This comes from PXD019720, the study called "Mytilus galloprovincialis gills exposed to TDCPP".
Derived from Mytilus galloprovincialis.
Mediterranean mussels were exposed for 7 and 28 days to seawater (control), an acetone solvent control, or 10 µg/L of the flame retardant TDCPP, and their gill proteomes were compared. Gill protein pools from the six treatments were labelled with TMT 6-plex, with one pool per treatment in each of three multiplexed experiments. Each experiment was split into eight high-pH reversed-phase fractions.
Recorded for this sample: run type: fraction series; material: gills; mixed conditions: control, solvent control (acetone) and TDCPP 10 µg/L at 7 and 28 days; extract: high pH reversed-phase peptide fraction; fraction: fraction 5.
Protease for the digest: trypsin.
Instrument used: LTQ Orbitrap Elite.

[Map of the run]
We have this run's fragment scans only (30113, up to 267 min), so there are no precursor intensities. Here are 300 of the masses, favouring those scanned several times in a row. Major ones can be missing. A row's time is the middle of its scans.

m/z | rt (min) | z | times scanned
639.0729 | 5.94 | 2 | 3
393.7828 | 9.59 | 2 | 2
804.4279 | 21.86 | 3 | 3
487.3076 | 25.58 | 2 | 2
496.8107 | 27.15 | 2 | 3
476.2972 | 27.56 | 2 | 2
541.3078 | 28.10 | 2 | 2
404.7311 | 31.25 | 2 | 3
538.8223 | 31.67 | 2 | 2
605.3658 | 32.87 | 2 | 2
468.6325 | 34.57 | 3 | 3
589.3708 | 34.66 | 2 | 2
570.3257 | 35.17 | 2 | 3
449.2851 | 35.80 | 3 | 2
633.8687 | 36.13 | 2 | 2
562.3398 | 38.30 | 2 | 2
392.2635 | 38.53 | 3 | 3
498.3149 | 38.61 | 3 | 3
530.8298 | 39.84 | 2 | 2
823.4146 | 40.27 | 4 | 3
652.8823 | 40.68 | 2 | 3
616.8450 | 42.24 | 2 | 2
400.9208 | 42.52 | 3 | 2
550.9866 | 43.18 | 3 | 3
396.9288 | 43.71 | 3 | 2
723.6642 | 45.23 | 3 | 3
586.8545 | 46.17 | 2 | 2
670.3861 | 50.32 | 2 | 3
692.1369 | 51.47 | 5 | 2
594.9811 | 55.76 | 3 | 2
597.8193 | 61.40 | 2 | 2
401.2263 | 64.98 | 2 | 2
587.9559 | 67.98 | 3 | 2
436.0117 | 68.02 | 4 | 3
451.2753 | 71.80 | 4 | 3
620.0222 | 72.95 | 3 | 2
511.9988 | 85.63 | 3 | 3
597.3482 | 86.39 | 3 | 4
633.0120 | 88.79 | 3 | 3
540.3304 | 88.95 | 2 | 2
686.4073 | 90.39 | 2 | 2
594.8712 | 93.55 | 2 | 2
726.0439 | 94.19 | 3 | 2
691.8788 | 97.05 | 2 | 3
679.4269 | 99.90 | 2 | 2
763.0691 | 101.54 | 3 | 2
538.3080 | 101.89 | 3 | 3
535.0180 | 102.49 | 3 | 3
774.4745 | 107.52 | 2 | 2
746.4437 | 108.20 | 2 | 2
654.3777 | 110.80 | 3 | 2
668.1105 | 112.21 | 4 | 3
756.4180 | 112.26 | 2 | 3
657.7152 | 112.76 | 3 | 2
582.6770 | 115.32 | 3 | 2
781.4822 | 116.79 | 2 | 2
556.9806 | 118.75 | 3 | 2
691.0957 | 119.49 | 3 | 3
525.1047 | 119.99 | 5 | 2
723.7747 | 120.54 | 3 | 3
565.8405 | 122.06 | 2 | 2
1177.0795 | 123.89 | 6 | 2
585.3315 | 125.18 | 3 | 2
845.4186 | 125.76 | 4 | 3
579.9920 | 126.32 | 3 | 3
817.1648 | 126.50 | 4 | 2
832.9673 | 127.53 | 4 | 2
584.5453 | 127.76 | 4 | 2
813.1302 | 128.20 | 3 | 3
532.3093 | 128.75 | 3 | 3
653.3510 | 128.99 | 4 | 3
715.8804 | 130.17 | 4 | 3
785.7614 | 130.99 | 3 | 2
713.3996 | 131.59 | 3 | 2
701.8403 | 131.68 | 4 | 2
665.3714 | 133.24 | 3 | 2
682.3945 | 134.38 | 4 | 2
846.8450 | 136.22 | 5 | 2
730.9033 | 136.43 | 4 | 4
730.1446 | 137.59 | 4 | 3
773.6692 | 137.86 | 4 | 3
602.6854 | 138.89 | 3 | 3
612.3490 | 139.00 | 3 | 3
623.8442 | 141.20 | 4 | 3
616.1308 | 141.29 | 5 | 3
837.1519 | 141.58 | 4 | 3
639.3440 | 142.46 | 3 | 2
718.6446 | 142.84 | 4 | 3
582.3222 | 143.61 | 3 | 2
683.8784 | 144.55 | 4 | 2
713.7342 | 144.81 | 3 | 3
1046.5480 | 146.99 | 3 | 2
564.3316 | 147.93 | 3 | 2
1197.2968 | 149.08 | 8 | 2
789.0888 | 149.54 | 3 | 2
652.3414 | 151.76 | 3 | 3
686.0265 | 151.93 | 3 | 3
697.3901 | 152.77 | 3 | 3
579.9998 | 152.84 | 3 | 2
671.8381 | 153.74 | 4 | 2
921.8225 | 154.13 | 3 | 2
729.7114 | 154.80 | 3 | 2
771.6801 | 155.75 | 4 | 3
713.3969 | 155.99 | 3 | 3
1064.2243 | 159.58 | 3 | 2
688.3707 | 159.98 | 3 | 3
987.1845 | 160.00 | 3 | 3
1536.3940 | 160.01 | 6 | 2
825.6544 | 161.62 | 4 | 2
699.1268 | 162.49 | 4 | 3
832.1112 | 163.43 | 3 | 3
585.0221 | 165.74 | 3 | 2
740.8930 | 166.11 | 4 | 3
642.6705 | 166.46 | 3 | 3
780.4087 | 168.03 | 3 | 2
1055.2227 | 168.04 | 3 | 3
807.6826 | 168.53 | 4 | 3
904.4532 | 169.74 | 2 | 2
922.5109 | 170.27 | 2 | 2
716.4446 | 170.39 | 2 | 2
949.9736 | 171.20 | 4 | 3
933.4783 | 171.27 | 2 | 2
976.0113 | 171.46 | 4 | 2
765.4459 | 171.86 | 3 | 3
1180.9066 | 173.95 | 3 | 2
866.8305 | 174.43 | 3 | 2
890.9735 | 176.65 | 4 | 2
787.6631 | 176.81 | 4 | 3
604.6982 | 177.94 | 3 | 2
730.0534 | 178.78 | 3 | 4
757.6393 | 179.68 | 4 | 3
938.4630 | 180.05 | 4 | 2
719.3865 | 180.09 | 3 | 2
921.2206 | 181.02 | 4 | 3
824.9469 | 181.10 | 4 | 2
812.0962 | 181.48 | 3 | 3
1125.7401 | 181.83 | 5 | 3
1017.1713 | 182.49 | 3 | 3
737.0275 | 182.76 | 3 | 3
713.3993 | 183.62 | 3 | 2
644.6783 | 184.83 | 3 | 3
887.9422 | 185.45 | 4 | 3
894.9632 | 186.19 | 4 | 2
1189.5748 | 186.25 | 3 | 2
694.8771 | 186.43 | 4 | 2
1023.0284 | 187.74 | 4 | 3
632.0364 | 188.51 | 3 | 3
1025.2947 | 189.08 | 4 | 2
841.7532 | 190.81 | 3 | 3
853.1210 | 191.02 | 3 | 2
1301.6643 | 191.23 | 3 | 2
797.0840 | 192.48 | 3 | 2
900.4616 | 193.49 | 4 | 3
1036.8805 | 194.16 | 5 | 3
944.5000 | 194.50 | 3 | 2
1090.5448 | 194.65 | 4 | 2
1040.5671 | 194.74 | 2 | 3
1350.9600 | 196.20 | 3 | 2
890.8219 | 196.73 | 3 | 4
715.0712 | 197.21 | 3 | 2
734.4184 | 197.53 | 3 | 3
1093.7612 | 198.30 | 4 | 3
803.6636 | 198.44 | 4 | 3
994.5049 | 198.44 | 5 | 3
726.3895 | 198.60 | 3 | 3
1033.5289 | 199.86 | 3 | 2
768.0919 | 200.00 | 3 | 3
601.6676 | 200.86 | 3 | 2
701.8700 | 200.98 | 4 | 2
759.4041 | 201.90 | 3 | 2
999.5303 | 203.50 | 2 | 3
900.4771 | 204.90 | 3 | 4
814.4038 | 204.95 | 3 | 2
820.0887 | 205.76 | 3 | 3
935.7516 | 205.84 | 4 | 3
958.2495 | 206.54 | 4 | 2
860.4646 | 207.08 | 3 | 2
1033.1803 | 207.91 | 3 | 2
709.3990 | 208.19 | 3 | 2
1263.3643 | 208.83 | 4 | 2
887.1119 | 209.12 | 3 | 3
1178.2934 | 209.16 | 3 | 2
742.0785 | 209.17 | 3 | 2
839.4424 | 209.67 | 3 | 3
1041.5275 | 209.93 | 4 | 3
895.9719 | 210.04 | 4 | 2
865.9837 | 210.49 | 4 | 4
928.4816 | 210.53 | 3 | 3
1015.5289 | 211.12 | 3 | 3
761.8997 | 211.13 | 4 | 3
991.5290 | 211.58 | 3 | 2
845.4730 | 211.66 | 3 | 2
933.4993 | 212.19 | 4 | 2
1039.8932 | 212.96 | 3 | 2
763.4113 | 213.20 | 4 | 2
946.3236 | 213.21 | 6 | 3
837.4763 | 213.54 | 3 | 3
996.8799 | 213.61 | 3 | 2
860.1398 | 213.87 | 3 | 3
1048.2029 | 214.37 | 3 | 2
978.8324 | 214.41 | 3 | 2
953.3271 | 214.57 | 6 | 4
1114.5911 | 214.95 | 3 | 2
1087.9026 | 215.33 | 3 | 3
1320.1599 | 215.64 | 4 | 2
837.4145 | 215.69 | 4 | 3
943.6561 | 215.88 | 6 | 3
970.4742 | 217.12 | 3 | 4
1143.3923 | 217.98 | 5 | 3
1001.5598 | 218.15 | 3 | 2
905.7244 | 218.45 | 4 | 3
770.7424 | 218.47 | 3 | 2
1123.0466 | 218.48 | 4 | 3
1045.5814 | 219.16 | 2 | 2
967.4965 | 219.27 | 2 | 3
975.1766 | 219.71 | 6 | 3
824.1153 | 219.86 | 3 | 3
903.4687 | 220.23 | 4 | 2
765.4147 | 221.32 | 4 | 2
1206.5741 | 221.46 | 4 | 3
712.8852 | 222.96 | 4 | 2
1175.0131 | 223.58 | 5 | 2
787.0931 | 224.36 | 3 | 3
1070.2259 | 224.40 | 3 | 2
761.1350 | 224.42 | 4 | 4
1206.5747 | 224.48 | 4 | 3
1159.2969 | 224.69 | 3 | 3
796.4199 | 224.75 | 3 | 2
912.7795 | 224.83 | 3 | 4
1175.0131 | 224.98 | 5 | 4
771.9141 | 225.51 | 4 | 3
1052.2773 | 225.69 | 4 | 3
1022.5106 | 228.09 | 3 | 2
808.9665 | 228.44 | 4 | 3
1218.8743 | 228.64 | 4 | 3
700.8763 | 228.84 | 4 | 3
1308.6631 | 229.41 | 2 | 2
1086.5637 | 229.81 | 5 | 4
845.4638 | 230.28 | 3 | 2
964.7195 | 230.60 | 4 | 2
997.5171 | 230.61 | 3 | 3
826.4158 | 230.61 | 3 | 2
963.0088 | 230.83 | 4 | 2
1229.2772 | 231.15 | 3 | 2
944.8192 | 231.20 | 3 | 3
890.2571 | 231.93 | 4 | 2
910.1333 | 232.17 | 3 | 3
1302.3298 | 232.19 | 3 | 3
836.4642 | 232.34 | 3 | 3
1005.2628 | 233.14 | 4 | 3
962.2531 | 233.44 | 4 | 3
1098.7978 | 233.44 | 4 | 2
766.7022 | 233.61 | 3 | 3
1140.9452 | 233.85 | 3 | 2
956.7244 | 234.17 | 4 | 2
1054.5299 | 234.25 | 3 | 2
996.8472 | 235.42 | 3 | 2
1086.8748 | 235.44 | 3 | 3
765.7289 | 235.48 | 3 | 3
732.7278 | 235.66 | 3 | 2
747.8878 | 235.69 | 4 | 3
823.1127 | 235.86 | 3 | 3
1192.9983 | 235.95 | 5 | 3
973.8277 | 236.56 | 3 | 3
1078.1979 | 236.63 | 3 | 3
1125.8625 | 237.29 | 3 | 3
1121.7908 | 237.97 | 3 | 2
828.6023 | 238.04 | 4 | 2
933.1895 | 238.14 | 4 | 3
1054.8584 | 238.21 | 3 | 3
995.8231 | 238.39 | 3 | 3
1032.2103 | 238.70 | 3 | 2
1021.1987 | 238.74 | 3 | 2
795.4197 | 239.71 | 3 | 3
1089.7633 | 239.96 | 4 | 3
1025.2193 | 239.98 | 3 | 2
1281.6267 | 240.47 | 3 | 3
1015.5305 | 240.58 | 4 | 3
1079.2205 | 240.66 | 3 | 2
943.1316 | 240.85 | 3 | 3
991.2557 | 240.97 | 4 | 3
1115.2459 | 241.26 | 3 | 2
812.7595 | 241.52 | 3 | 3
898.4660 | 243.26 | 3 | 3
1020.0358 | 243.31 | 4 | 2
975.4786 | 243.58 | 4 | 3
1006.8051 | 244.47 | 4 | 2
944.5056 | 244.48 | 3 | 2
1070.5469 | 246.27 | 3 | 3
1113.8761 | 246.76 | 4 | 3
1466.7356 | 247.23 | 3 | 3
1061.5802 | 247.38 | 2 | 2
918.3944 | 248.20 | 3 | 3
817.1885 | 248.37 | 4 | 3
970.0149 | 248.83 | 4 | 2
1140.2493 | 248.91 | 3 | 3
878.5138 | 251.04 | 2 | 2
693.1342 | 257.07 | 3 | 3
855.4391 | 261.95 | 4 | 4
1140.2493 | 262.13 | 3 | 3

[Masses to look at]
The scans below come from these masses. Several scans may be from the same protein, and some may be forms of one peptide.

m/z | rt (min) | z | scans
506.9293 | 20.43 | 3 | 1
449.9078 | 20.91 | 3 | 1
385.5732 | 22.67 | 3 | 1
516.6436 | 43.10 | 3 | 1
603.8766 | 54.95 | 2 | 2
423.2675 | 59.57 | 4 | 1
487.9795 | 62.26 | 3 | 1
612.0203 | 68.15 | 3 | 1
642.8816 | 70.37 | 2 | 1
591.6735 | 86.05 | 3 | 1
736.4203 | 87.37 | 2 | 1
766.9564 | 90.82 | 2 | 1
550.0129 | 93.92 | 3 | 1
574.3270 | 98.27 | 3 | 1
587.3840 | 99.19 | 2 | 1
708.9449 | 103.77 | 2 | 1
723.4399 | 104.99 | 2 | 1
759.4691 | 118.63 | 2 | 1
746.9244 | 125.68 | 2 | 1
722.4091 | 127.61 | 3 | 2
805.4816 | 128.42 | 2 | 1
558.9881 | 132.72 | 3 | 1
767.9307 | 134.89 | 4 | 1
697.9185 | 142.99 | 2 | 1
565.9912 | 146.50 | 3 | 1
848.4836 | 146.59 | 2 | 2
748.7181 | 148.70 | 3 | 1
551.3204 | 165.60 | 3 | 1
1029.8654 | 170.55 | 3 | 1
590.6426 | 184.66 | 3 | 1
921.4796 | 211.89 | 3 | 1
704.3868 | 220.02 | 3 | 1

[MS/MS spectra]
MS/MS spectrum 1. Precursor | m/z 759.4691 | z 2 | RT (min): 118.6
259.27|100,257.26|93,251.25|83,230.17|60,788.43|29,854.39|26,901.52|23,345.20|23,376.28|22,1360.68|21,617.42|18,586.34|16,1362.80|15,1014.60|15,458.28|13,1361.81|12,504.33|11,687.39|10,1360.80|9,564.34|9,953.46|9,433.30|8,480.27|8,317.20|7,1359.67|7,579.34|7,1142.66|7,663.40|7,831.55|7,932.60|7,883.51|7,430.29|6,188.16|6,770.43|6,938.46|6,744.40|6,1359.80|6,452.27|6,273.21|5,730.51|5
Peak assignments: intact tag = 230.17; a1 = 317.20; b1 = 345.20; y1 = 376.28; a2 = 430.29; b2 = 458.28; y2 = 504.33; b3 = 586.34; y3 = 617.42; b4 = 687.39; y4 = 730.51; b5-H2O = 770.43; b5 = 788.43; y5 = 831.55; b6-H2O = 883.51; b6 = 901.52; y6 = 932.60; b7 = 1014.60; b8 = 1142.66
Candidates: {"(+229.16)-DLQTTIIQK(+229.16)": "very high, 99%"}
Source protein: AFG3 family protein (MGAL_10B040840, A0A8B6DJM9)

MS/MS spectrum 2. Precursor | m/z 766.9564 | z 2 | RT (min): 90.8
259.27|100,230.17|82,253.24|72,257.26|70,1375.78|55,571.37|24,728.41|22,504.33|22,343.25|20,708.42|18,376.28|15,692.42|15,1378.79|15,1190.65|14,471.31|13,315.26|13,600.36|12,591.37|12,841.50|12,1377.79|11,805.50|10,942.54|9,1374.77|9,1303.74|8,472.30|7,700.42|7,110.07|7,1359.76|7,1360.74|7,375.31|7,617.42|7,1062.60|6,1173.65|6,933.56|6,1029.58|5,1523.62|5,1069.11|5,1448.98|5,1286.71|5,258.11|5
Peak assignments: intact tag = 230.17; a1 = 315.26; b1 = 343.25; y1 = 376.28; b2 = 471.31; y2 = 504.33; y3 = 591.37; b3 = 600.36; y4 = 692.42; a4 = 700.42; b4 = 728.41; y5 = 805.50; b5 = 841.50; y6 = 933.56; b6 = 942.54; b7 = 1029.58; y7 = 1062.60; y8 = 1190.65
Candidates: {"(+229.16)-IQEQLTSQK(+229.16)": "very high, 99%"}
Source protein: Ribosome-binding protein 1 (MGAL_10B058790, A0A8B6CZE9)

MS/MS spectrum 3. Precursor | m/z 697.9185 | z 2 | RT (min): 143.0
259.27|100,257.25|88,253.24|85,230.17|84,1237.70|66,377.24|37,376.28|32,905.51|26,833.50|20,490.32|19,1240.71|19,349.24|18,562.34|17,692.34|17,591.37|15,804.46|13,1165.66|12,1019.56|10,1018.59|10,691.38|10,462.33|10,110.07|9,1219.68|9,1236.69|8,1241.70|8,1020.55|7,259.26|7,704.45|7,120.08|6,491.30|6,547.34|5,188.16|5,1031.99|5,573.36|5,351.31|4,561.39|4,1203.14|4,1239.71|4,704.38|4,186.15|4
Peak assignments: immonium F = 120.08; intact tag = 230.17; a1 = 349.24; y1 = 376.28; b1 = 377.24; a2 = 462.33; b2 = 490.32; y2 = 491.30; y3 = 562.34; b3-H2O = 573.36; b3 = 591.37; y4 = 691.38; b4 = 704.45; y5 = 804.46; b5 = 833.50; y6 = 905.51; y7 = 1018.59; b7 = 1019.56
Candidates: {"(+229.16)-FLTLEADK(+229.16)": "very high, 99%"}
Source protein: Methenyltetrahydrofolate synthase domain-containing protein (MGAL_10B085656, A0A8B6HRA5)

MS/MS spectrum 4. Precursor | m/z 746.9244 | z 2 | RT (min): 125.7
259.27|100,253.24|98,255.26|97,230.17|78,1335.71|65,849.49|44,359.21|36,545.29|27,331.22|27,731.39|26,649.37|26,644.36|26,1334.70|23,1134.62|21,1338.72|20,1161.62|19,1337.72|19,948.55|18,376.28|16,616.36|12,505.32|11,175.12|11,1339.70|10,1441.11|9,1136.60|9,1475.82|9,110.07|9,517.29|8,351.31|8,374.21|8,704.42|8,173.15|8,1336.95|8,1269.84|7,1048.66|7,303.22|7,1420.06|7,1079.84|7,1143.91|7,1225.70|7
Peak assignments: intact tag = 230.17; a1 = 331.22; b1 = 359.21; y1 = 376.28; y2 = 505.32; a2 = 517.29; b2 = 545.29; a3 = 616.36; b3 = 644.36; y4 = 649.37; b4 = 731.39; y6 = 849.49; y7 = 948.55
Candidates: {"(+229.16)-EWVSLGSEK(+229.16)": "very high, 99%"}
Source protein: WD repeat-containing protein 63 (MGAL_10B057139, A0A8B6FPZ4)

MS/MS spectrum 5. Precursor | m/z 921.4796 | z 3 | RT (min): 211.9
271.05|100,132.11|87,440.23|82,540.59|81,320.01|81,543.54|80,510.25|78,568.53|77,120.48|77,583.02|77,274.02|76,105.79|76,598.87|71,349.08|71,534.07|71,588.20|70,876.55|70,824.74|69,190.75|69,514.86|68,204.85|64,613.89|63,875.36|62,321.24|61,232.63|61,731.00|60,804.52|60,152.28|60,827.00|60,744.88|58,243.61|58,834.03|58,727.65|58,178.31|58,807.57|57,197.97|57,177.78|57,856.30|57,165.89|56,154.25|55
Peak assignments: no assignments
Candidates: none found

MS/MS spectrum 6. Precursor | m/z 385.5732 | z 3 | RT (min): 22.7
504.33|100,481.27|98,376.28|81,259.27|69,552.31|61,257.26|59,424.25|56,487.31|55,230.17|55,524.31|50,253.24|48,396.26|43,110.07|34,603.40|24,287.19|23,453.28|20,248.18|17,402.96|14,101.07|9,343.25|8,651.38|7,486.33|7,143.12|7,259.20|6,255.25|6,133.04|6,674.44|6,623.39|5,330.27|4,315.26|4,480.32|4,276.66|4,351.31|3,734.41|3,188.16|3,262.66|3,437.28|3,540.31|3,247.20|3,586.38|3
Peak assignments: immonium Q = 101.07; immonium H = 110.07; intact tag = 230.17; a1 = 259.20; b4^2 = 276.66; b1 = 287.19; y1 = 376.28; a2 = 396.26; b2 = 424.25; a3 = 453.28; b3 = 481.27; y2-H2O = 486.33; y2-NH3 = 487.31; y2 = 504.33; a4 = 524.31; b4 = 552.31; y3-NH3 = 586.38; y3 = 603.40; a5 = 623.39; b5 = 651.38; y4 = 674.44
Candidates: {"(+229.16)-GHGAVQK(+229.16)": "very high, 99%"}
Source protein: Large ribosomal subunit protein eL21 (MGAL_10B025907, A0A8B6DM16)

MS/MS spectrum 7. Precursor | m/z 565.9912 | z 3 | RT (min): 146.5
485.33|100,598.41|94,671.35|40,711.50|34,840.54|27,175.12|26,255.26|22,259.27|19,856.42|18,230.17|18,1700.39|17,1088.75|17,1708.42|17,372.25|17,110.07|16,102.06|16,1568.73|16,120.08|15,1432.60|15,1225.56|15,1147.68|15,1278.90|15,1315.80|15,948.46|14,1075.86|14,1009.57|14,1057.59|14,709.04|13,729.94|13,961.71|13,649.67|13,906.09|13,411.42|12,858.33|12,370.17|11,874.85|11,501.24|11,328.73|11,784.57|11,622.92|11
Peak assignments: immonium E = 102.06; y1 = 175.12; intact tag = 230.17; y3-NH3 = 370.17; b2 = 372.25; b3 = 485.33; y4 = 501.24; b4 = 598.41; y6 = 671.35; b5 = 711.50; b6 = 840.54; y8 = 856.42
Candidates: {"(+229.16)-AALILENAGINPDR": "very high, 99%"}
Source protein: RRM domain-containing protein (MGAL_10B062529, A0A8B6EXY4)

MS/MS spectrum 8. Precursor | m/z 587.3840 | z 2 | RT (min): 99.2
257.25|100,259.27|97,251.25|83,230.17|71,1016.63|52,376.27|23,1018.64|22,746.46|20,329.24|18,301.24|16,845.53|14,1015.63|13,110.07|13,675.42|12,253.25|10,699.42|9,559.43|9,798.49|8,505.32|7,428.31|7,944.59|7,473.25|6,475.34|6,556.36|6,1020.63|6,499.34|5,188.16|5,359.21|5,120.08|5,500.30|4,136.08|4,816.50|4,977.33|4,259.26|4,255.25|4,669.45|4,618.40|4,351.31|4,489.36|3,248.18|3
Peak assignments: intact tag = 230.17; a1 = 301.24; b1 = 329.24; y1 = 376.27; b2 = 428.31; b3 = 499.34; y2 = 505.32; b4 = 556.36; y3 = 618.40; b5 = 669.45; y4 = 675.42; y5 = 746.46; b6 = 798.49; y6 = 845.53
Candidates: {"(+229.16)-VVAGLEK(+229.16)": "very high, 99%"}
Source protein: AFG3 family protein (MGAL_10B040840, A0A8B6DJM9)

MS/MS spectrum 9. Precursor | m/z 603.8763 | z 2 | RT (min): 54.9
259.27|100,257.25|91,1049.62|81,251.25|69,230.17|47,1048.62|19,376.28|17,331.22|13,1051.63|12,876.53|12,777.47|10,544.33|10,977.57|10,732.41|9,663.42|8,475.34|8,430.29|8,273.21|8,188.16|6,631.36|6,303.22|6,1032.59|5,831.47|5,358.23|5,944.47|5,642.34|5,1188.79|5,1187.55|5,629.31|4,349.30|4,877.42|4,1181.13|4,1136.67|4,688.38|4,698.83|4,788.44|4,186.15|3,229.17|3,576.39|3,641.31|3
Peak assignments: intact tag = 230.17; a1 = 303.22; b1 = 331.22; y1 = 376.28; b2 = 430.29; y2 = 475.34; b3 = 544.33; y3 = 576.39; b4 = 631.36; y4 = 663.42; b5 = 732.41; y5 = 777.47; b6 = 831.47; y6 = 876.53
Candidates: {"(+229.16)-TVNSTVK(+229.16)": "very high, 99%"}
Source protein: Beta-taxilin (MGAL_10B076105, A0A8B6EQC4)

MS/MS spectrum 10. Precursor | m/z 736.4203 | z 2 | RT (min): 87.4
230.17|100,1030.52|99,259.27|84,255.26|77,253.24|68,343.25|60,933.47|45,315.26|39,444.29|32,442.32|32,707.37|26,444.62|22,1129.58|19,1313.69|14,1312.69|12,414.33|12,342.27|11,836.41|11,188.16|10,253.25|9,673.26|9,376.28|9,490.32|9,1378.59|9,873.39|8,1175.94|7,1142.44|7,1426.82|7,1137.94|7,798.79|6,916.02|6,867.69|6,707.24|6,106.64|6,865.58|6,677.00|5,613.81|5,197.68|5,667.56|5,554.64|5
Peak assignments: intact tag = 230.17; a1 = 315.26; b1 = 343.25; y1 = 376.28; a2 = 414.33; b2 = 442.32; y2 = 490.32; y4 = 707.37; y5 = 836.41; y6 = 933.47; y7 = 1030.52; y8 = 1129.58
Candidates: {"(+229.16)-IVPPEGC(+57.02)NK(+229.16)": "very high, 99%"}
Source protein: Methenyltetrahydrofolate synthase domain-containing protein (MGAL_10B085656, A0A8B6HRA5)

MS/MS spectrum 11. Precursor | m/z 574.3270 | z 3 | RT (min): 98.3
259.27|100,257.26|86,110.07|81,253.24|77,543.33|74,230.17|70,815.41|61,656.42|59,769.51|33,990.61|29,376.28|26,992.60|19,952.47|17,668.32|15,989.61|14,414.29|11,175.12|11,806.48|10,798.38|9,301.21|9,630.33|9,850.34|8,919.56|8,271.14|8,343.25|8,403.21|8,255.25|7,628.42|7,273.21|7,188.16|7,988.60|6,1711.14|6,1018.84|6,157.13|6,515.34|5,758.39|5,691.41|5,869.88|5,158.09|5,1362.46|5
Peak assignments: immonium H = 110.07; y1-NH3 = 158.09; y1 = 175.12; intact tag = 230.17; a1 = 273.21; b1 = 301.21; y4 = 403.21; b2 = 414.29; a3 = 515.34; b3 = 543.33; a4 = 628.42; y6 = 630.33; b4 = 656.42; y7 = 758.39; b5 = 769.51; y8-NH3 = 798.38; y8 = 815.41; y9 = 952.47
Candidates: {"(+229.16)-AIELLHGQNIGGNR": "very high, 99%"}
Source protein: RRM domain-containing protein (MGAL_10B062529, A0A8B6EXY4)

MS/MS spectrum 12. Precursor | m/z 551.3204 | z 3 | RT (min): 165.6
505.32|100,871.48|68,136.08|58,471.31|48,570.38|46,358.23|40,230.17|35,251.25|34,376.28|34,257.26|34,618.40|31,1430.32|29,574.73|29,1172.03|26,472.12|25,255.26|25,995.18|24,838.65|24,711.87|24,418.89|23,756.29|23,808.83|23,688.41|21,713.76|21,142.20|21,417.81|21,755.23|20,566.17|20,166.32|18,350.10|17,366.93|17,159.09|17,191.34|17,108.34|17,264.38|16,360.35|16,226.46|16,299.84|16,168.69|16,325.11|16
Peak assignments: immonium Y = 136.08; immonium W = 159.09; intact tag = 230.17; b1 = 358.23; y1 = 376.28; b2 = 471.31; y2 = 505.32; b3 = 570.38; y3 = 618.40; b5 = 871.48
Candidates: {"(+229.16)-QIVWDYIEK(+229.16)": "very high, 99%"}
Source protein: Methenyltetrahydrofolate synthase domain-containing protein (MGAL_10B085656, A0A8B6HRA5)

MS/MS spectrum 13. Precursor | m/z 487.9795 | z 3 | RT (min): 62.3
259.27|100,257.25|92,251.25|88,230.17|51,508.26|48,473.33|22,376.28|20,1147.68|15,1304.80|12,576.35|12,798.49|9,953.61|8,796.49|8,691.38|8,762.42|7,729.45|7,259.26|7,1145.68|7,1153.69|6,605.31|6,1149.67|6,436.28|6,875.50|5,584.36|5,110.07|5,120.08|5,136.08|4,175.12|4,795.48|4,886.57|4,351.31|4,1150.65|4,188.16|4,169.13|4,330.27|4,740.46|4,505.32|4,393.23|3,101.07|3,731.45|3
Peak assignments: intact tag = 230.17; y1 = 376.28; y2 = 505.32; y3 = 576.35; y4 = 691.38; y5 = 762.42; y6 = 875.50; b4 = 886.57
Candidates: {"(+229.16)-K(+229.16)LADAEK(+229.16)": "high, 90%"}
Source protein: Ribosome-binding protein 1 (MGAL_10B058790, A0A8B6CZE9)

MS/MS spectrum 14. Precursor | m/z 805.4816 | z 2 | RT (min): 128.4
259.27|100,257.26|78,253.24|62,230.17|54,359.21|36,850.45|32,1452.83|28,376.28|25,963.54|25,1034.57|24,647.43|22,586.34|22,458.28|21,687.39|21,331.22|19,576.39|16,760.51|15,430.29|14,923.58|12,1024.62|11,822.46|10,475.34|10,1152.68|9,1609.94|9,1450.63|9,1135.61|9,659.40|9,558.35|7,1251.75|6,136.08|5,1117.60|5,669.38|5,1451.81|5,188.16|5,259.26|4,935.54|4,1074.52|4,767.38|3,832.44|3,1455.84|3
Peak assignments: immonium Y = 136.08; intact tag = 230.17; a1 = 331.22; b1 = 359.21; y1 = 376.28; a2 = 430.29; b2 = 458.28; y2 = 475.34; a3 = 558.35; y3 = 576.39; b3 = 586.34; y4 = 647.43; a4 = 659.40; b4-H2O = 669.38; b4 = 687.39; y5 = 760.51; a5 = 822.46; b5-H2O = 832.44; b5 = 850.45; y6 = 923.58; a6 = 935.54; b6 = 963.54; y7 = 1024.62; b7 = 1034.57; b8-H2O = 1117.60; b8 = 1135.61; y8 = 1152.68; y9 = 1251.75
Candidates: {"(+229.16)-EVQTYLATVK(+229.16)": "very high, 99%"}
Source protein: Ribosome-binding protein 1 (MGAL_10B058790, A0A8B6CZE9)

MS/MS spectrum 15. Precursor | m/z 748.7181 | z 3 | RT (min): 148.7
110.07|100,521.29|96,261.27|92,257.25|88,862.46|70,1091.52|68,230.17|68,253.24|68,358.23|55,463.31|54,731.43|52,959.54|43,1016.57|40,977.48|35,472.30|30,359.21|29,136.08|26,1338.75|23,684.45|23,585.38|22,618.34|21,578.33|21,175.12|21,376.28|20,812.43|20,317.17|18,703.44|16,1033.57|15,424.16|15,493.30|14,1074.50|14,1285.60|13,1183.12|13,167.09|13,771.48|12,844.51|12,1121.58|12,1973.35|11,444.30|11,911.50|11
Peak assignments: immonium H = 110.07; immonium Y = 136.08; y1 = 175.12; intact tag = 230.17; b1 = 358.23; internal DGHN = 424.16; a2 = 493.30; b2 = 521.29; b3 = 618.34; a4 = 703.44; b4 = 731.43; b5 = 844.51; y6 = 862.46; b6 = 959.54; y7 = 977.48; b7 = 1016.57; y8-NH3 = 1074.50; y8 = 1091.52; y10 = 1285.60
Candidates: {"(+229.16)-QYPLIDGHNDLPWQYR": "very high, 99%"}
Source protein: Dipeptidase (MGAL_10B022806, A0A8B6DQE9)

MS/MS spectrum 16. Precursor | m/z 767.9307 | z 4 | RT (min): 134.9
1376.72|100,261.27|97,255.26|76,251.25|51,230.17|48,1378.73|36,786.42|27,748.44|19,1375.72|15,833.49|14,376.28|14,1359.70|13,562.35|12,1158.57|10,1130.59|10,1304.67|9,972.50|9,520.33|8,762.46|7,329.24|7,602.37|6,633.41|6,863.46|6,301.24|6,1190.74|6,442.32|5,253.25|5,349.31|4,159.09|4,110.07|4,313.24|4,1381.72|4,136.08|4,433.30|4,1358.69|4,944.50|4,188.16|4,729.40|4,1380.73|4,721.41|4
Peak assignments: immonium Y = 136.08; immonium W = 159.09; intact tag = 230.17; a1 = 301.24; b1 = 329.24; y1 = 376.28; y2 = 433.30; b2 = 442.32; y3 = 520.33; y4 = 633.41; y5 = 762.46; y6 = 833.49
Candidates: {"(+229.16)-VINK(+229.16)EEDENWYK(+229.16)AELSGK(+229.16)": "high, 90%"}
Source protein: Growth factor receptor-binding protein 2 (MGAL_10B069296, A0A8B6FJI3)

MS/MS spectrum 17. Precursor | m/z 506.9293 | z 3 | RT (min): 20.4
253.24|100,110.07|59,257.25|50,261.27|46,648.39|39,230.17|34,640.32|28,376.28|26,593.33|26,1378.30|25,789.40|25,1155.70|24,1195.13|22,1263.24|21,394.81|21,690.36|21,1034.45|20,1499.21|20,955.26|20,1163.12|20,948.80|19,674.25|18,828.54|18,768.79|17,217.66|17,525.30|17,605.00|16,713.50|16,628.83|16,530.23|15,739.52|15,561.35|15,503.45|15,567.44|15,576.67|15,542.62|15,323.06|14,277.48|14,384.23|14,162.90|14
Peak assignments: immonium H = 110.07; intact tag = 230.17; y1 = 376.28; b3 = 525.30; y3 = 561.35; b4 = 640.32; y4 = 648.39
Candidates: {"(+229.16)-GTHDC(+57.02)ASGQK(+229.16)": "moderate, 80%", "another sequence or form": "very low, 20%"}
Source protein: Fibulin-1 (MGAL_10B031799, A0A8B6GX54), if the peptide is right

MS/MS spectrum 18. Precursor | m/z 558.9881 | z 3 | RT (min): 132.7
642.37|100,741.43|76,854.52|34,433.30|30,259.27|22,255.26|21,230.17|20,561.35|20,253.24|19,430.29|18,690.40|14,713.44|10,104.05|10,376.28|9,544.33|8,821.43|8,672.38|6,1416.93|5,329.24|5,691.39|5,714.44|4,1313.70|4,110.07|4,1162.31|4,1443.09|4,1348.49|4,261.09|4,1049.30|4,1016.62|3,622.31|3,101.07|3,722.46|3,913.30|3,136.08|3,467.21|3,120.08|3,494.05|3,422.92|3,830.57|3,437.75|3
Peak assignments: immonium Q = 101.07; immonium M = 104.05; intact tag = 230.17; internal ME = 261.09; b1 = 329.24; y1 = 376.28; b2 = 430.29; y2 = 433.30; y3-NH3 = 544.33; y3 = 561.35; b4 = 642.37; y4-H2O = 672.38; y4 = 690.40; a5 = 713.44; b5 = 741.43; y5 = 821.43; b6 = 854.52
Candidates: {"(+229.16)-VTPDVLMEQGK(+229.16)": "very high, 99%"}
Source protein: Citrate synthase (MGAL_10B048303, A0A8B6C153)

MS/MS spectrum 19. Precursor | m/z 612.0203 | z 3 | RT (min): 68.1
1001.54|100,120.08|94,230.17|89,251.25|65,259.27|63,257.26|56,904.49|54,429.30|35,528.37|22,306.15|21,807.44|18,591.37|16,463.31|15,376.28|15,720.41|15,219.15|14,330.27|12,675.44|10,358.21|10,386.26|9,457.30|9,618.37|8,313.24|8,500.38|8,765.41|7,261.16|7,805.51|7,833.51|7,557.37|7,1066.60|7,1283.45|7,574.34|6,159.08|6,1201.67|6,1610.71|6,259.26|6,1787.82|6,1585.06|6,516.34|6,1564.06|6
Peak assignments: immonium F = 120.08; b2 = 159.08; intact tag = 230.17; b3 = 306.15; y1 = 376.28; internal AK(+229.16) = 429.30; y2 = 463.31; internal VAK(+229.16) = 528.37; y3-NH3 = 574.34; y3 = 591.37; internal FVAK(+229.16) = 675.44; y4 = 720.41; a6 = 805.51; y5 = 807.44; b6 = 833.51; y6 = 904.49; y7 = 1001.54
Candidates: {"SAFVAK(+229.16)PPSEQSK(+229.16)": "very high, 99%"}
Source protein: Uncharacterized protein (MGAL_10B092279A, A0A8B6EYB0)

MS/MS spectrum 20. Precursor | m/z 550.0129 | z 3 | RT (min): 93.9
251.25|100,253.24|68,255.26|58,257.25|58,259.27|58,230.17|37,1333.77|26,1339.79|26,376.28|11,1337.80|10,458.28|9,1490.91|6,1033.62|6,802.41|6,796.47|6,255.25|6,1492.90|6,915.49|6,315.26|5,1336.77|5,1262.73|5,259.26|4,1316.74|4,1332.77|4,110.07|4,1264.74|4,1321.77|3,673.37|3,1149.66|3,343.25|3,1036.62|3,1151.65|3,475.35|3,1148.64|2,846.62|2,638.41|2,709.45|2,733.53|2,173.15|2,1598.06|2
Peak assignments: intact tag = 230.17; a1 = 315.26; b1 = 343.25; y1 = 376.28; b2 = 458.28; b4 = 673.37; y2 = 733.53; b5 = 802.41; y3 = 846.62; b6 = 915.49
Candidates: {"(+229.16)-IDTNELK(+229.16)K(+229.16)": "high, 90%"}
Source protein: EF-hand domain-containing protein (MGAL_10B016975, A0A8B6EFT4)

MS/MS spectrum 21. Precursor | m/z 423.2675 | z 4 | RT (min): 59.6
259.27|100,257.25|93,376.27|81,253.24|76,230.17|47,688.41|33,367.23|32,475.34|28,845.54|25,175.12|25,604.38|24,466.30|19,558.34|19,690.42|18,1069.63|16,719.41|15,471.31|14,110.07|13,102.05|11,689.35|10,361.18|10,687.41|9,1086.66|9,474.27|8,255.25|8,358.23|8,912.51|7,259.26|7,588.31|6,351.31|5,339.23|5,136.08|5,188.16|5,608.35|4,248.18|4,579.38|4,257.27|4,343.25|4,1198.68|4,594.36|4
Peak assignments: immonium E = 102.05; intact tag = 230.17; y1 = 376.27; y6^2 = 474.27; y2 = 475.34; y3 = 604.38; b6^2 = 608.35; y4 = 719.41; b5-NH3 = 1069.63; b5 = 1086.66; b6-NH3 = 1198.68
Candidates: {"(+229.16)-K(+229.16)RLDDEVK(+229.16)": "very high, 99%"}
Source protein: Ribosome-binding protein 1 (MGAL_10B058790, A0A8B6CZE9)

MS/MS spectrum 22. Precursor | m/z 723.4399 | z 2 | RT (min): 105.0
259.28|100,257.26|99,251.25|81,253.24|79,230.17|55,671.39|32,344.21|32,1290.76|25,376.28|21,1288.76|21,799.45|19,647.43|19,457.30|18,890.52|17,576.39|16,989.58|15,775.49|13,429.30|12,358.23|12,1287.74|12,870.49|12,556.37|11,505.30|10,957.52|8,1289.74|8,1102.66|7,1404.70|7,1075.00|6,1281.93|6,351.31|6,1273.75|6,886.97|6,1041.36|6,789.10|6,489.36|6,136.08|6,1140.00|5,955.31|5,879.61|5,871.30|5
Peak assignments: intact tag = 230.17; b1 = 344.21; y1 = 376.28; a2 = 429.30; b2 = 457.30; y2 = 489.36; b3 = 556.37; y3 = 576.39; y4 = 647.43; b4 = 671.39; y5 = 775.49; b5 = 799.45; b6 = 870.49; y6 = 890.52; b7 = 957.52; y7 = 989.58; y8 = 1102.66
Candidates: {"(+229.16)-NIVDQASLK(+229.16)": "very high, 99%"}
Source protein: ATPase ASNA1 homolog (MGAL_10B034514, A0A8B6GEY3)

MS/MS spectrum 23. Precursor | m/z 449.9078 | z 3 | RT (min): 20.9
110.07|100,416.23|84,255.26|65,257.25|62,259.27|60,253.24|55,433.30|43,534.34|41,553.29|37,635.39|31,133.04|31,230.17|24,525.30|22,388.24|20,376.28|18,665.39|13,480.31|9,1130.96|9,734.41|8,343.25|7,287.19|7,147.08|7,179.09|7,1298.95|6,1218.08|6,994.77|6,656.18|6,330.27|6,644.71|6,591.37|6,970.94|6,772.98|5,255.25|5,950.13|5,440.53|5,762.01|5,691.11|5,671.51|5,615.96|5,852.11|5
Peak assignments: immonium H = 110.07; immonium C(cam) = 133.04; intact tag = 230.17; b1 = 287.19; y1 = 376.28; a2 = 388.24; b2 = 416.23; y2 = 433.30; a3 = 525.30; y3 = 534.34; b3 = 553.29; y4 = 635.39
Candidates: {"(+229.16)-GEHC(+57.02)TTGK(+229.16)": "very high, 99%"}
Source protein: Guanine nucleotide exchange factor VAV (MGAL_10B020369, A0A8B6GFJ4)

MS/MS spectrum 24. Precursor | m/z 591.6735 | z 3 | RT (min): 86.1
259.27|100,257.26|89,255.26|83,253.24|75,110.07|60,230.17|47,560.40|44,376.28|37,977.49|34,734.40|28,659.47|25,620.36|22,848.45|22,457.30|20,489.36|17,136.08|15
Peak assignments: immonium H = 110.07; immonium Y = 136.08; intact tag = 230.17; y1 = 376.28; b2 = 457.30; y2 = 489.36; y3 = 560.40; b3 = 620.36; y4 = 659.47; b4 = 734.40; b5 = 848.45; b6 = 977.49
Candidates: {"(+229.16)-NLYNNEHVAIK(+229.16)": "very high, 99%"}
Source protein: non-specific serine/threonine protein kinase (MGAL_10B022875, A0A8B6FEU8)

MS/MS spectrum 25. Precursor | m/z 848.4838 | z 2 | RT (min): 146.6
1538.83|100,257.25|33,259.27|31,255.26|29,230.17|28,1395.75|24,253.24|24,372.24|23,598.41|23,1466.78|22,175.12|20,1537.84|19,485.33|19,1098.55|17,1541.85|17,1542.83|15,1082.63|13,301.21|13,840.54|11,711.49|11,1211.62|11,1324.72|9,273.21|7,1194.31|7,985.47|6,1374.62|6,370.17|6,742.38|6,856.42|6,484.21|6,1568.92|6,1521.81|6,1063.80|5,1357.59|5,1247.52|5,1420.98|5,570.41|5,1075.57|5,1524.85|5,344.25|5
Same neutral mass as scan 7, at another charge and at about the same time. Shared peaks include that scan's b2, b3, b4, b5, b6, y1 and y8.
Peak assignments: y1 = 175.12; intact tag = 230.17; a1 = 273.21; b1 = 301.21; a2 = 344.25; y3-NH3 = 370.17; b2 = 372.24; y4-NH3 = 484.21; b3 = 485.33; a4 = 570.41; b4 = 598.41; b5 = 711.49; y7 = 742.38; b6 = 840.54; y8 = 856.42; y9 = 985.47; b9 = 1082.63; y10 = 1098.55; y11 = 1211.62; y12 = 1324.72; y13 = 1395.75
Candidates: {"(+229.16)-AALILENAGINPDR": "very high, 99%"}
Source protein: RRM domain-containing protein (MGAL_10B062529, A0A8B6EXY4)

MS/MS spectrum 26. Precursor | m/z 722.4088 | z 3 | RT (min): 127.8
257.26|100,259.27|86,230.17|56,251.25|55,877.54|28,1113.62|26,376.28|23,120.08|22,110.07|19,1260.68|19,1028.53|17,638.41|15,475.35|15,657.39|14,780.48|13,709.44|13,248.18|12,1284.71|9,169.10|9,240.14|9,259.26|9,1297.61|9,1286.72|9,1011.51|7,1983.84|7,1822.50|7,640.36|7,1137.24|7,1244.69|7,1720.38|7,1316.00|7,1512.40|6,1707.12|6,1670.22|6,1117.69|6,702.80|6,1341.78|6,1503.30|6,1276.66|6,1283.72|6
Peak assignments: immonium F = 120.08; intact tag = 230.17; internal PAA = 240.14; y1 = 376.28; y2 = 475.35; y3 = 638.41; b4-NH3 = 640.36; b4 = 657.39; y4 = 709.44; y5 = 780.48; y6 = 877.54; b8-NH3 = 1011.51; b8 = 1028.53
Candidates: {"(+229.16)-GRVN(+0.98)GQEGIFPAAYVK(+229.16)": "high, 85%", "another sequence or form": "very low, 15%"}
Source protein: Growth factor receptor-binding protein 2 (MGAL_10B069296, A0A8B6FJI3)

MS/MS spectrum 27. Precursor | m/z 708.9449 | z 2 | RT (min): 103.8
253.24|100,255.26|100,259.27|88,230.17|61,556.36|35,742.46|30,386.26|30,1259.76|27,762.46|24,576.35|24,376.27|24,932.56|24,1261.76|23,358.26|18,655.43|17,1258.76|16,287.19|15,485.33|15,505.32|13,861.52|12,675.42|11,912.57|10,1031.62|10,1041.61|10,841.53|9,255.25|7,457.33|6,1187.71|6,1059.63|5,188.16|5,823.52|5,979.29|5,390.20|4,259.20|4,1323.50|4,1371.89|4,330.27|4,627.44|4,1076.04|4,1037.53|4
Peak assignments: intact tag = 230.17; a1 = 259.20; b1 = 287.19; a2 = 358.26; y1 = 376.27; b2 = 386.26; a3 = 457.33; b3 = 485.33; y2 = 505.32; b4 = 556.36; y3 = 576.35; a5 = 627.44; b5 = 655.43; y4 = 675.42; b6 = 742.46; y5 = 762.46; b7-H2O = 823.52; b7 = 841.53; y6 = 861.52; b8 = 912.57; y7 = 932.56; y8 = 1031.62; b9 = 1041.61
Candidates: {"(+229.16)-GVVAVSVAEK(+229.16)": "very high, 99%"}
Source protein: WD repeat-containing protein 63 (MGAL_10B057139, A0A8B6FPZ4)

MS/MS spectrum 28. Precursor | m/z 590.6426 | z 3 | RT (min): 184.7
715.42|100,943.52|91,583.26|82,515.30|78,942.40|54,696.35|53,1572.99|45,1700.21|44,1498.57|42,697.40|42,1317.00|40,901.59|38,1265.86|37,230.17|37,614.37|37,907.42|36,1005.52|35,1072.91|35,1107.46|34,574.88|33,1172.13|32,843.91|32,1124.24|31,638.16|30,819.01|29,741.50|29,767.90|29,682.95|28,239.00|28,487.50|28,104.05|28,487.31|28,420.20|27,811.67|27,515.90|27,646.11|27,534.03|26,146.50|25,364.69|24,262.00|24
Peak assignments: immonium M = 104.05; intact tag = 230.17; y4 = 420.20; a3 = 487.31; b3 = 515.30; y5 = 583.26; b4 = 614.37; y6 = 696.35; b5-H2O = 697.40; b5 = 715.42; y8 = 942.40; b7 = 943.52
Candidates: {"(+229.16)-VGEVTLDMIYGGMR": "very high, 99%"}
Source protein: Citrate synthase (MGAL_10B048303, A0A8B6C153)

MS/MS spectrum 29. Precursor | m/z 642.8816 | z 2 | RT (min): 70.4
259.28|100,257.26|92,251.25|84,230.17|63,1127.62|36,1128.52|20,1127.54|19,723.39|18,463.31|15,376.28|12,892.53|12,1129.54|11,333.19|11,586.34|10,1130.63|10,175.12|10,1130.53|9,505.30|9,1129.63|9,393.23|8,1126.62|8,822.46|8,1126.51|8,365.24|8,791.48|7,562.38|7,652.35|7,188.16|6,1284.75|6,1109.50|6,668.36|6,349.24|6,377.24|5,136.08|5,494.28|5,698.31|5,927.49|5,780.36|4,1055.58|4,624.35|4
Peak assignments: immonium Y = 136.08; intact tag = 230.17; a1 = 365.24; y1 = 376.28; b1 = 393.23; y2 = 463.31; b2 = 494.28; y3 = 562.38; a4 = 624.35; b4 = 652.35; b5 = 723.39; y6 = 791.48; b6 = 822.46; y7 = 892.53; prec = 1284.75
Candidates: {"(+229.16)-YTGTAVSK(+229.16)": "very high, 99%"}
Source protein: Fibulin-1 (MGAL_10B031799, A0A8B6GX54)

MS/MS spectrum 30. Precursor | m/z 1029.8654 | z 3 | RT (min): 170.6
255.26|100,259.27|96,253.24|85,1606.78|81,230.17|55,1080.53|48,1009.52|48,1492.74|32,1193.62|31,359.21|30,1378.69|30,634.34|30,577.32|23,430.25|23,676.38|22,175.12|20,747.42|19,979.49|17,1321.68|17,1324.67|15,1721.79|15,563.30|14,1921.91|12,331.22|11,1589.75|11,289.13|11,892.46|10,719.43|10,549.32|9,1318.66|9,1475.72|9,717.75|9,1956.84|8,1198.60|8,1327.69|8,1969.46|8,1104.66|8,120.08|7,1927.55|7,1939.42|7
Peak assignments: immonium F = 120.08; y1 = 175.12; intact tag = 230.17; y2-NH3 = 289.13; a1 = 331.22; b1 = 359.21; b2 = 430.25; a3 = 549.32; y5 = 563.30; b3 = 577.32; b4 = 634.34; y6 = 676.38; a5 = 719.43; b5 = 747.42; y8 = 892.46; y9 = 979.49; b7 = 1009.52; y10 = 1080.53; y11 = 1193.62; y12 = 1321.68; y13 = 1378.69; y14-NH3 = 1475.72; y14 = 1492.74; y15-NH3 = 1589.75; y15 = 1606.78; y16 = 1721.79
Candidates: {"(+229.16)-EAFGLFDK(+229.16)DNNGQITSSELGTVMR": "very high, 99%"}
Source protein: EF-hand domain-containing protein (MGAL_10B016975, A0A8B6EFT4)

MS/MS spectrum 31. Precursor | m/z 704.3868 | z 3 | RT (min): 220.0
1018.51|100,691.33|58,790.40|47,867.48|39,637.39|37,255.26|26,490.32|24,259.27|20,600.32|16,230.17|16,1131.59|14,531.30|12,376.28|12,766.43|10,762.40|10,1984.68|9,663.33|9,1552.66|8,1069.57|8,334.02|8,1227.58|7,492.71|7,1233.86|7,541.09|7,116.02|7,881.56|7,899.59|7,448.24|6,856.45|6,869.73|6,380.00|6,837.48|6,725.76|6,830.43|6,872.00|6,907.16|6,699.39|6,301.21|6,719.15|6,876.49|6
Peak assignments: intact tag = 230.17; b1 = 301.21; y1 = 376.28; y2 = 490.32; b3 = 531.30; y3 = 637.39; a4 = 663.33; b4 = 691.33; a5 = 762.40; y4 = 766.43; b5 = 790.40; y5 = 867.48; b7 = 1018.51; b8 = 1131.59
Candidates: {"(+229.16)-ATEC(+57.02)VLDLLTEFNK(+229.16)": "very high, 99%"}
Source protein: Fucolectin tachylectin-4 pentraxin-1 domain-containing protein (MGAL_10B059956, A0A8B6E4M4)

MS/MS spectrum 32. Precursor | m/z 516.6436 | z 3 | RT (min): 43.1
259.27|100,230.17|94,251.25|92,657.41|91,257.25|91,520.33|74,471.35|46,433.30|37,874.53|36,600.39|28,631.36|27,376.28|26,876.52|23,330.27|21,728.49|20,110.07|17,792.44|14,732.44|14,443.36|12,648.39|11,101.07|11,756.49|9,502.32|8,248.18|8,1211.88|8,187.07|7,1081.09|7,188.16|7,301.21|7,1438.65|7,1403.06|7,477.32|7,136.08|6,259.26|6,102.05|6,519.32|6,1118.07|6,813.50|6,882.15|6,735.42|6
Peak assignments: intact tag = 230.17; y1 = 376.28; y4 = 648.39; b5 = 657.41; a6 = 728.49; y5 = 735.42; b6 = 756.49; y6 = 792.44; b7 = 813.50
Candidates: {"(+229.16)-GSIGIVGSTGNK(+229.16)": "high, 95%"}
Source protein: Collagen, type VII, alpha (MGAL_10B087205, A0A8B6HB87)

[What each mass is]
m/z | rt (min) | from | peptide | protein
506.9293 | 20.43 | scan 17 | (+229.16)-GTHDC(+57.02)ASGQK(+229.16) (uncertain) | Fibulin-1 (A0A8B6GX54), if the peptide is right
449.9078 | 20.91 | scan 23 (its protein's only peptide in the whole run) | (+229.16)-GEHC(+57.02)TTGK(+229.16) | Guanine nucleotide exchange factor VAV (A0A8B6GFJ4) (rests on one peptide)
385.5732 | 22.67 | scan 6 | (+229.16)-GHGAVQK(+229.16) | Large ribosomal subunit protein eL21 (A0A8B6DM16)
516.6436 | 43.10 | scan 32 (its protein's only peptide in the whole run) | (+229.16)-GSIGIVGSTGNK(+229.16) | Collagen, type VII, alpha (A0A8B6HB87) (rests on one peptide)
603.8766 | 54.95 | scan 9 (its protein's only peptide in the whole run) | (+229.16)-TVNSTVK(+229.16) | Beta-taxilin (A0A8B6EQC4) (rests on one peptide)
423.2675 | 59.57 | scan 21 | (+229.16)-K(+229.16)RLDDEVK(+229.16) | Ribosome-binding protein 1 (A0A8B6CZE9)
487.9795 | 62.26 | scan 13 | (+229.16)-K(+229.16)LADAEK(+229.16) | Ribosome-binding protein 1 (A0A8B6CZE9)
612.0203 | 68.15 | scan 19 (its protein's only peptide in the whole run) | SAFVAK(+229.16)PPSEQSK(+229.16) | Uncharacterized protein (A0A8B6EYB0) (rests on one peptide)
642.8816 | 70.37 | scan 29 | (+229.16)-YTGTAVSK(+229.16) | Fibulin-1 (A0A8B6GX54)
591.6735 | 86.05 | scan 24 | (+229.16)-NLYNNEHVAIK(+229.16) | non-specific serine/threonine protein kinase (A0A8B6FEU8)
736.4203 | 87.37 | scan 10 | (+229.16)-IVPPEGC(+57.02)NK(+229.16) | Methenyltetrahydrofolate synthase domain-containing protein (A0A8B6HRA5)
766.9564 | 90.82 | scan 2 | (+229.16)-IQEQLTSQK(+229.16) | Ribosome-binding protein 1 (A0A8B6CZE9)
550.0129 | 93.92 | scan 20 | (+229.16)-IDTNELK(+229.16)K(+229.16) | EF-hand domain-containing protein (A0A8B6EFT4)
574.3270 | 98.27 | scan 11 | (+229.16)-AIELLHGQNIGGNR | RRM domain-containing protein (A0A8B6EXY4)
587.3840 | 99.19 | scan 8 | (+229.16)-VVAGLEK(+229.16) | AFG3 family protein (A0A8B6DJM9)
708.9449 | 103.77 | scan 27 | (+229.16)-GVVAVSVAEK(+229.16) | WD repeat-containing protein 63 (A0A8B6FPZ4)
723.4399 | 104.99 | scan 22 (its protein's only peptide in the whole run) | (+229.16)-NIVDQASLK(+229.16) | ATPase ASNA1 homolog (A0A8B6GEY3) (rests on one peptide)
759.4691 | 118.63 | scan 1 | (+229.16)-DLQTTIIQK(+229.16) | AFG3 family protein (A0A8B6DJM9)
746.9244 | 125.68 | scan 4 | (+229.16)-EWVSLGSEK(+229.16) | WD repeat-containing protein 63 (A0A8B6FPZ4)
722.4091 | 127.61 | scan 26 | (+229.16)-GRVN(+0.98)GQEGIFPAAYVK(+229.16) | Growth factor receptor-binding protein 2 (A0A8B6FJI3)
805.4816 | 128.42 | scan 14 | (+229.16)-EVQTYLATVK(+229.16) | Ribosome-binding protein 1 (A0A8B6CZE9)
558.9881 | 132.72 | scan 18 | (+229.16)-VTPDVLMEQGK(+229.16) | Citrate synthase (A0A8B6C153)
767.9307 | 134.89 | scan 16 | (+229.16)-VINK(+229.16)EEDENWYK(+229.16)AELSGK(+229.16) | Growth factor receptor-binding protein 2 (A0A8B6FJI3)
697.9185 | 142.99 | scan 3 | (+229.16)-FLTLEADK(+229.16) | Methenyltetrahydrofolate synthase domain-containing protein (A0A8B6HRA5)
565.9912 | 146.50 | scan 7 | (+229.16)-AALILENAGINPDR | RRM domain-containing protein (A0A8B6EXY4)
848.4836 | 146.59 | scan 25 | (+229.16)-AALILENAGINPDR | RRM domain-containing protein (A0A8B6EXY4)
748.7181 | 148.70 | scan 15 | (+229.16)-QYPLIDGHNDLPWQYR | Dipeptidase (A0A8B6DQE9)
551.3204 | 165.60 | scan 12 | (+229.16)-QIVWDYIEK(+229.16) | Methenyltetrahydrofolate synthase domain-containing protein (A0A8B6HRA5)
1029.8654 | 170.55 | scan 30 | (+229.16)-EAFGLFDK(+229.16)DNNGQITSSELGTVMR | EF-hand domain-containing protein (A0A8B6EFT4)
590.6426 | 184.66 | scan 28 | (+229.16)-VGEVTLDMIYGGMR | Citrate synthase (A0A8B6C153)
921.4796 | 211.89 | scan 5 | unknown | -
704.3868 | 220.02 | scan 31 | (+229.16)-ATEC(+57.02)VLDLLTEFNK(+229.16) | Fucolectin tachylectin-4 pentraxin-1 domain-containing protein (A0A8B6E4M4)

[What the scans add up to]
- Scans 1 and 8: 2 peptides of AFG3 family protein (MGAL_10B040840, A0A8B6DJM9). These scans cover residues 515-523 and 532-538 of its 818 residues.
- Scans 2, 13, 14 and 21: 4 peptides of Ribosome-binding protein 1 (MGAL_10B058790, A0A8B6CZE9). These scans cover residues 270-277, 342-350, 492-501 and 707-713 of its 745 residues.
- Scans 3, 10 and 12: 3 peptides of Methenyltetrahydrofolate synthase domain-containing protein (MGAL_10B085656, A0A8B6HRA5). These scans cover residues 24-32, 84-91 and 108-116 of its 542 residues.
- Scans 4 and 27: 2 peptides of WD repeat-containing protein 63 (MGAL_10B057139, A0A8B6FPZ4). These scans cover residues 235-243 and 426-435 of its 966 residues.
- Scans 7, 11 and 25: 2 peptides of RRM domain-containing protein (MGAL_10B062529, A0A8B6EXY4). These scans cover residues 407-420 and 507-520 of its 543 residues.
- Scans 16 and 26: 2 peptides of Growth factor receptor-binding protein 2 (MGAL_10B069296, A0A8B6FJI3). These scans cover residues 27-44 and 201-216 of its 218 residues.
- Scans 18 and 28: 2 peptides of Citrate synthase (MGAL_10B048303, A0A8B6C153). These scans cover residues 62-75 and 387-397 of its 469 residues.
- Scans 20 and 30: 2 peptides of EF-hand domain-containing protein (MGAL_10B016975, A0A8B6EFT4). These scans cover residues 14-37 and 100-107 of its 296 residues.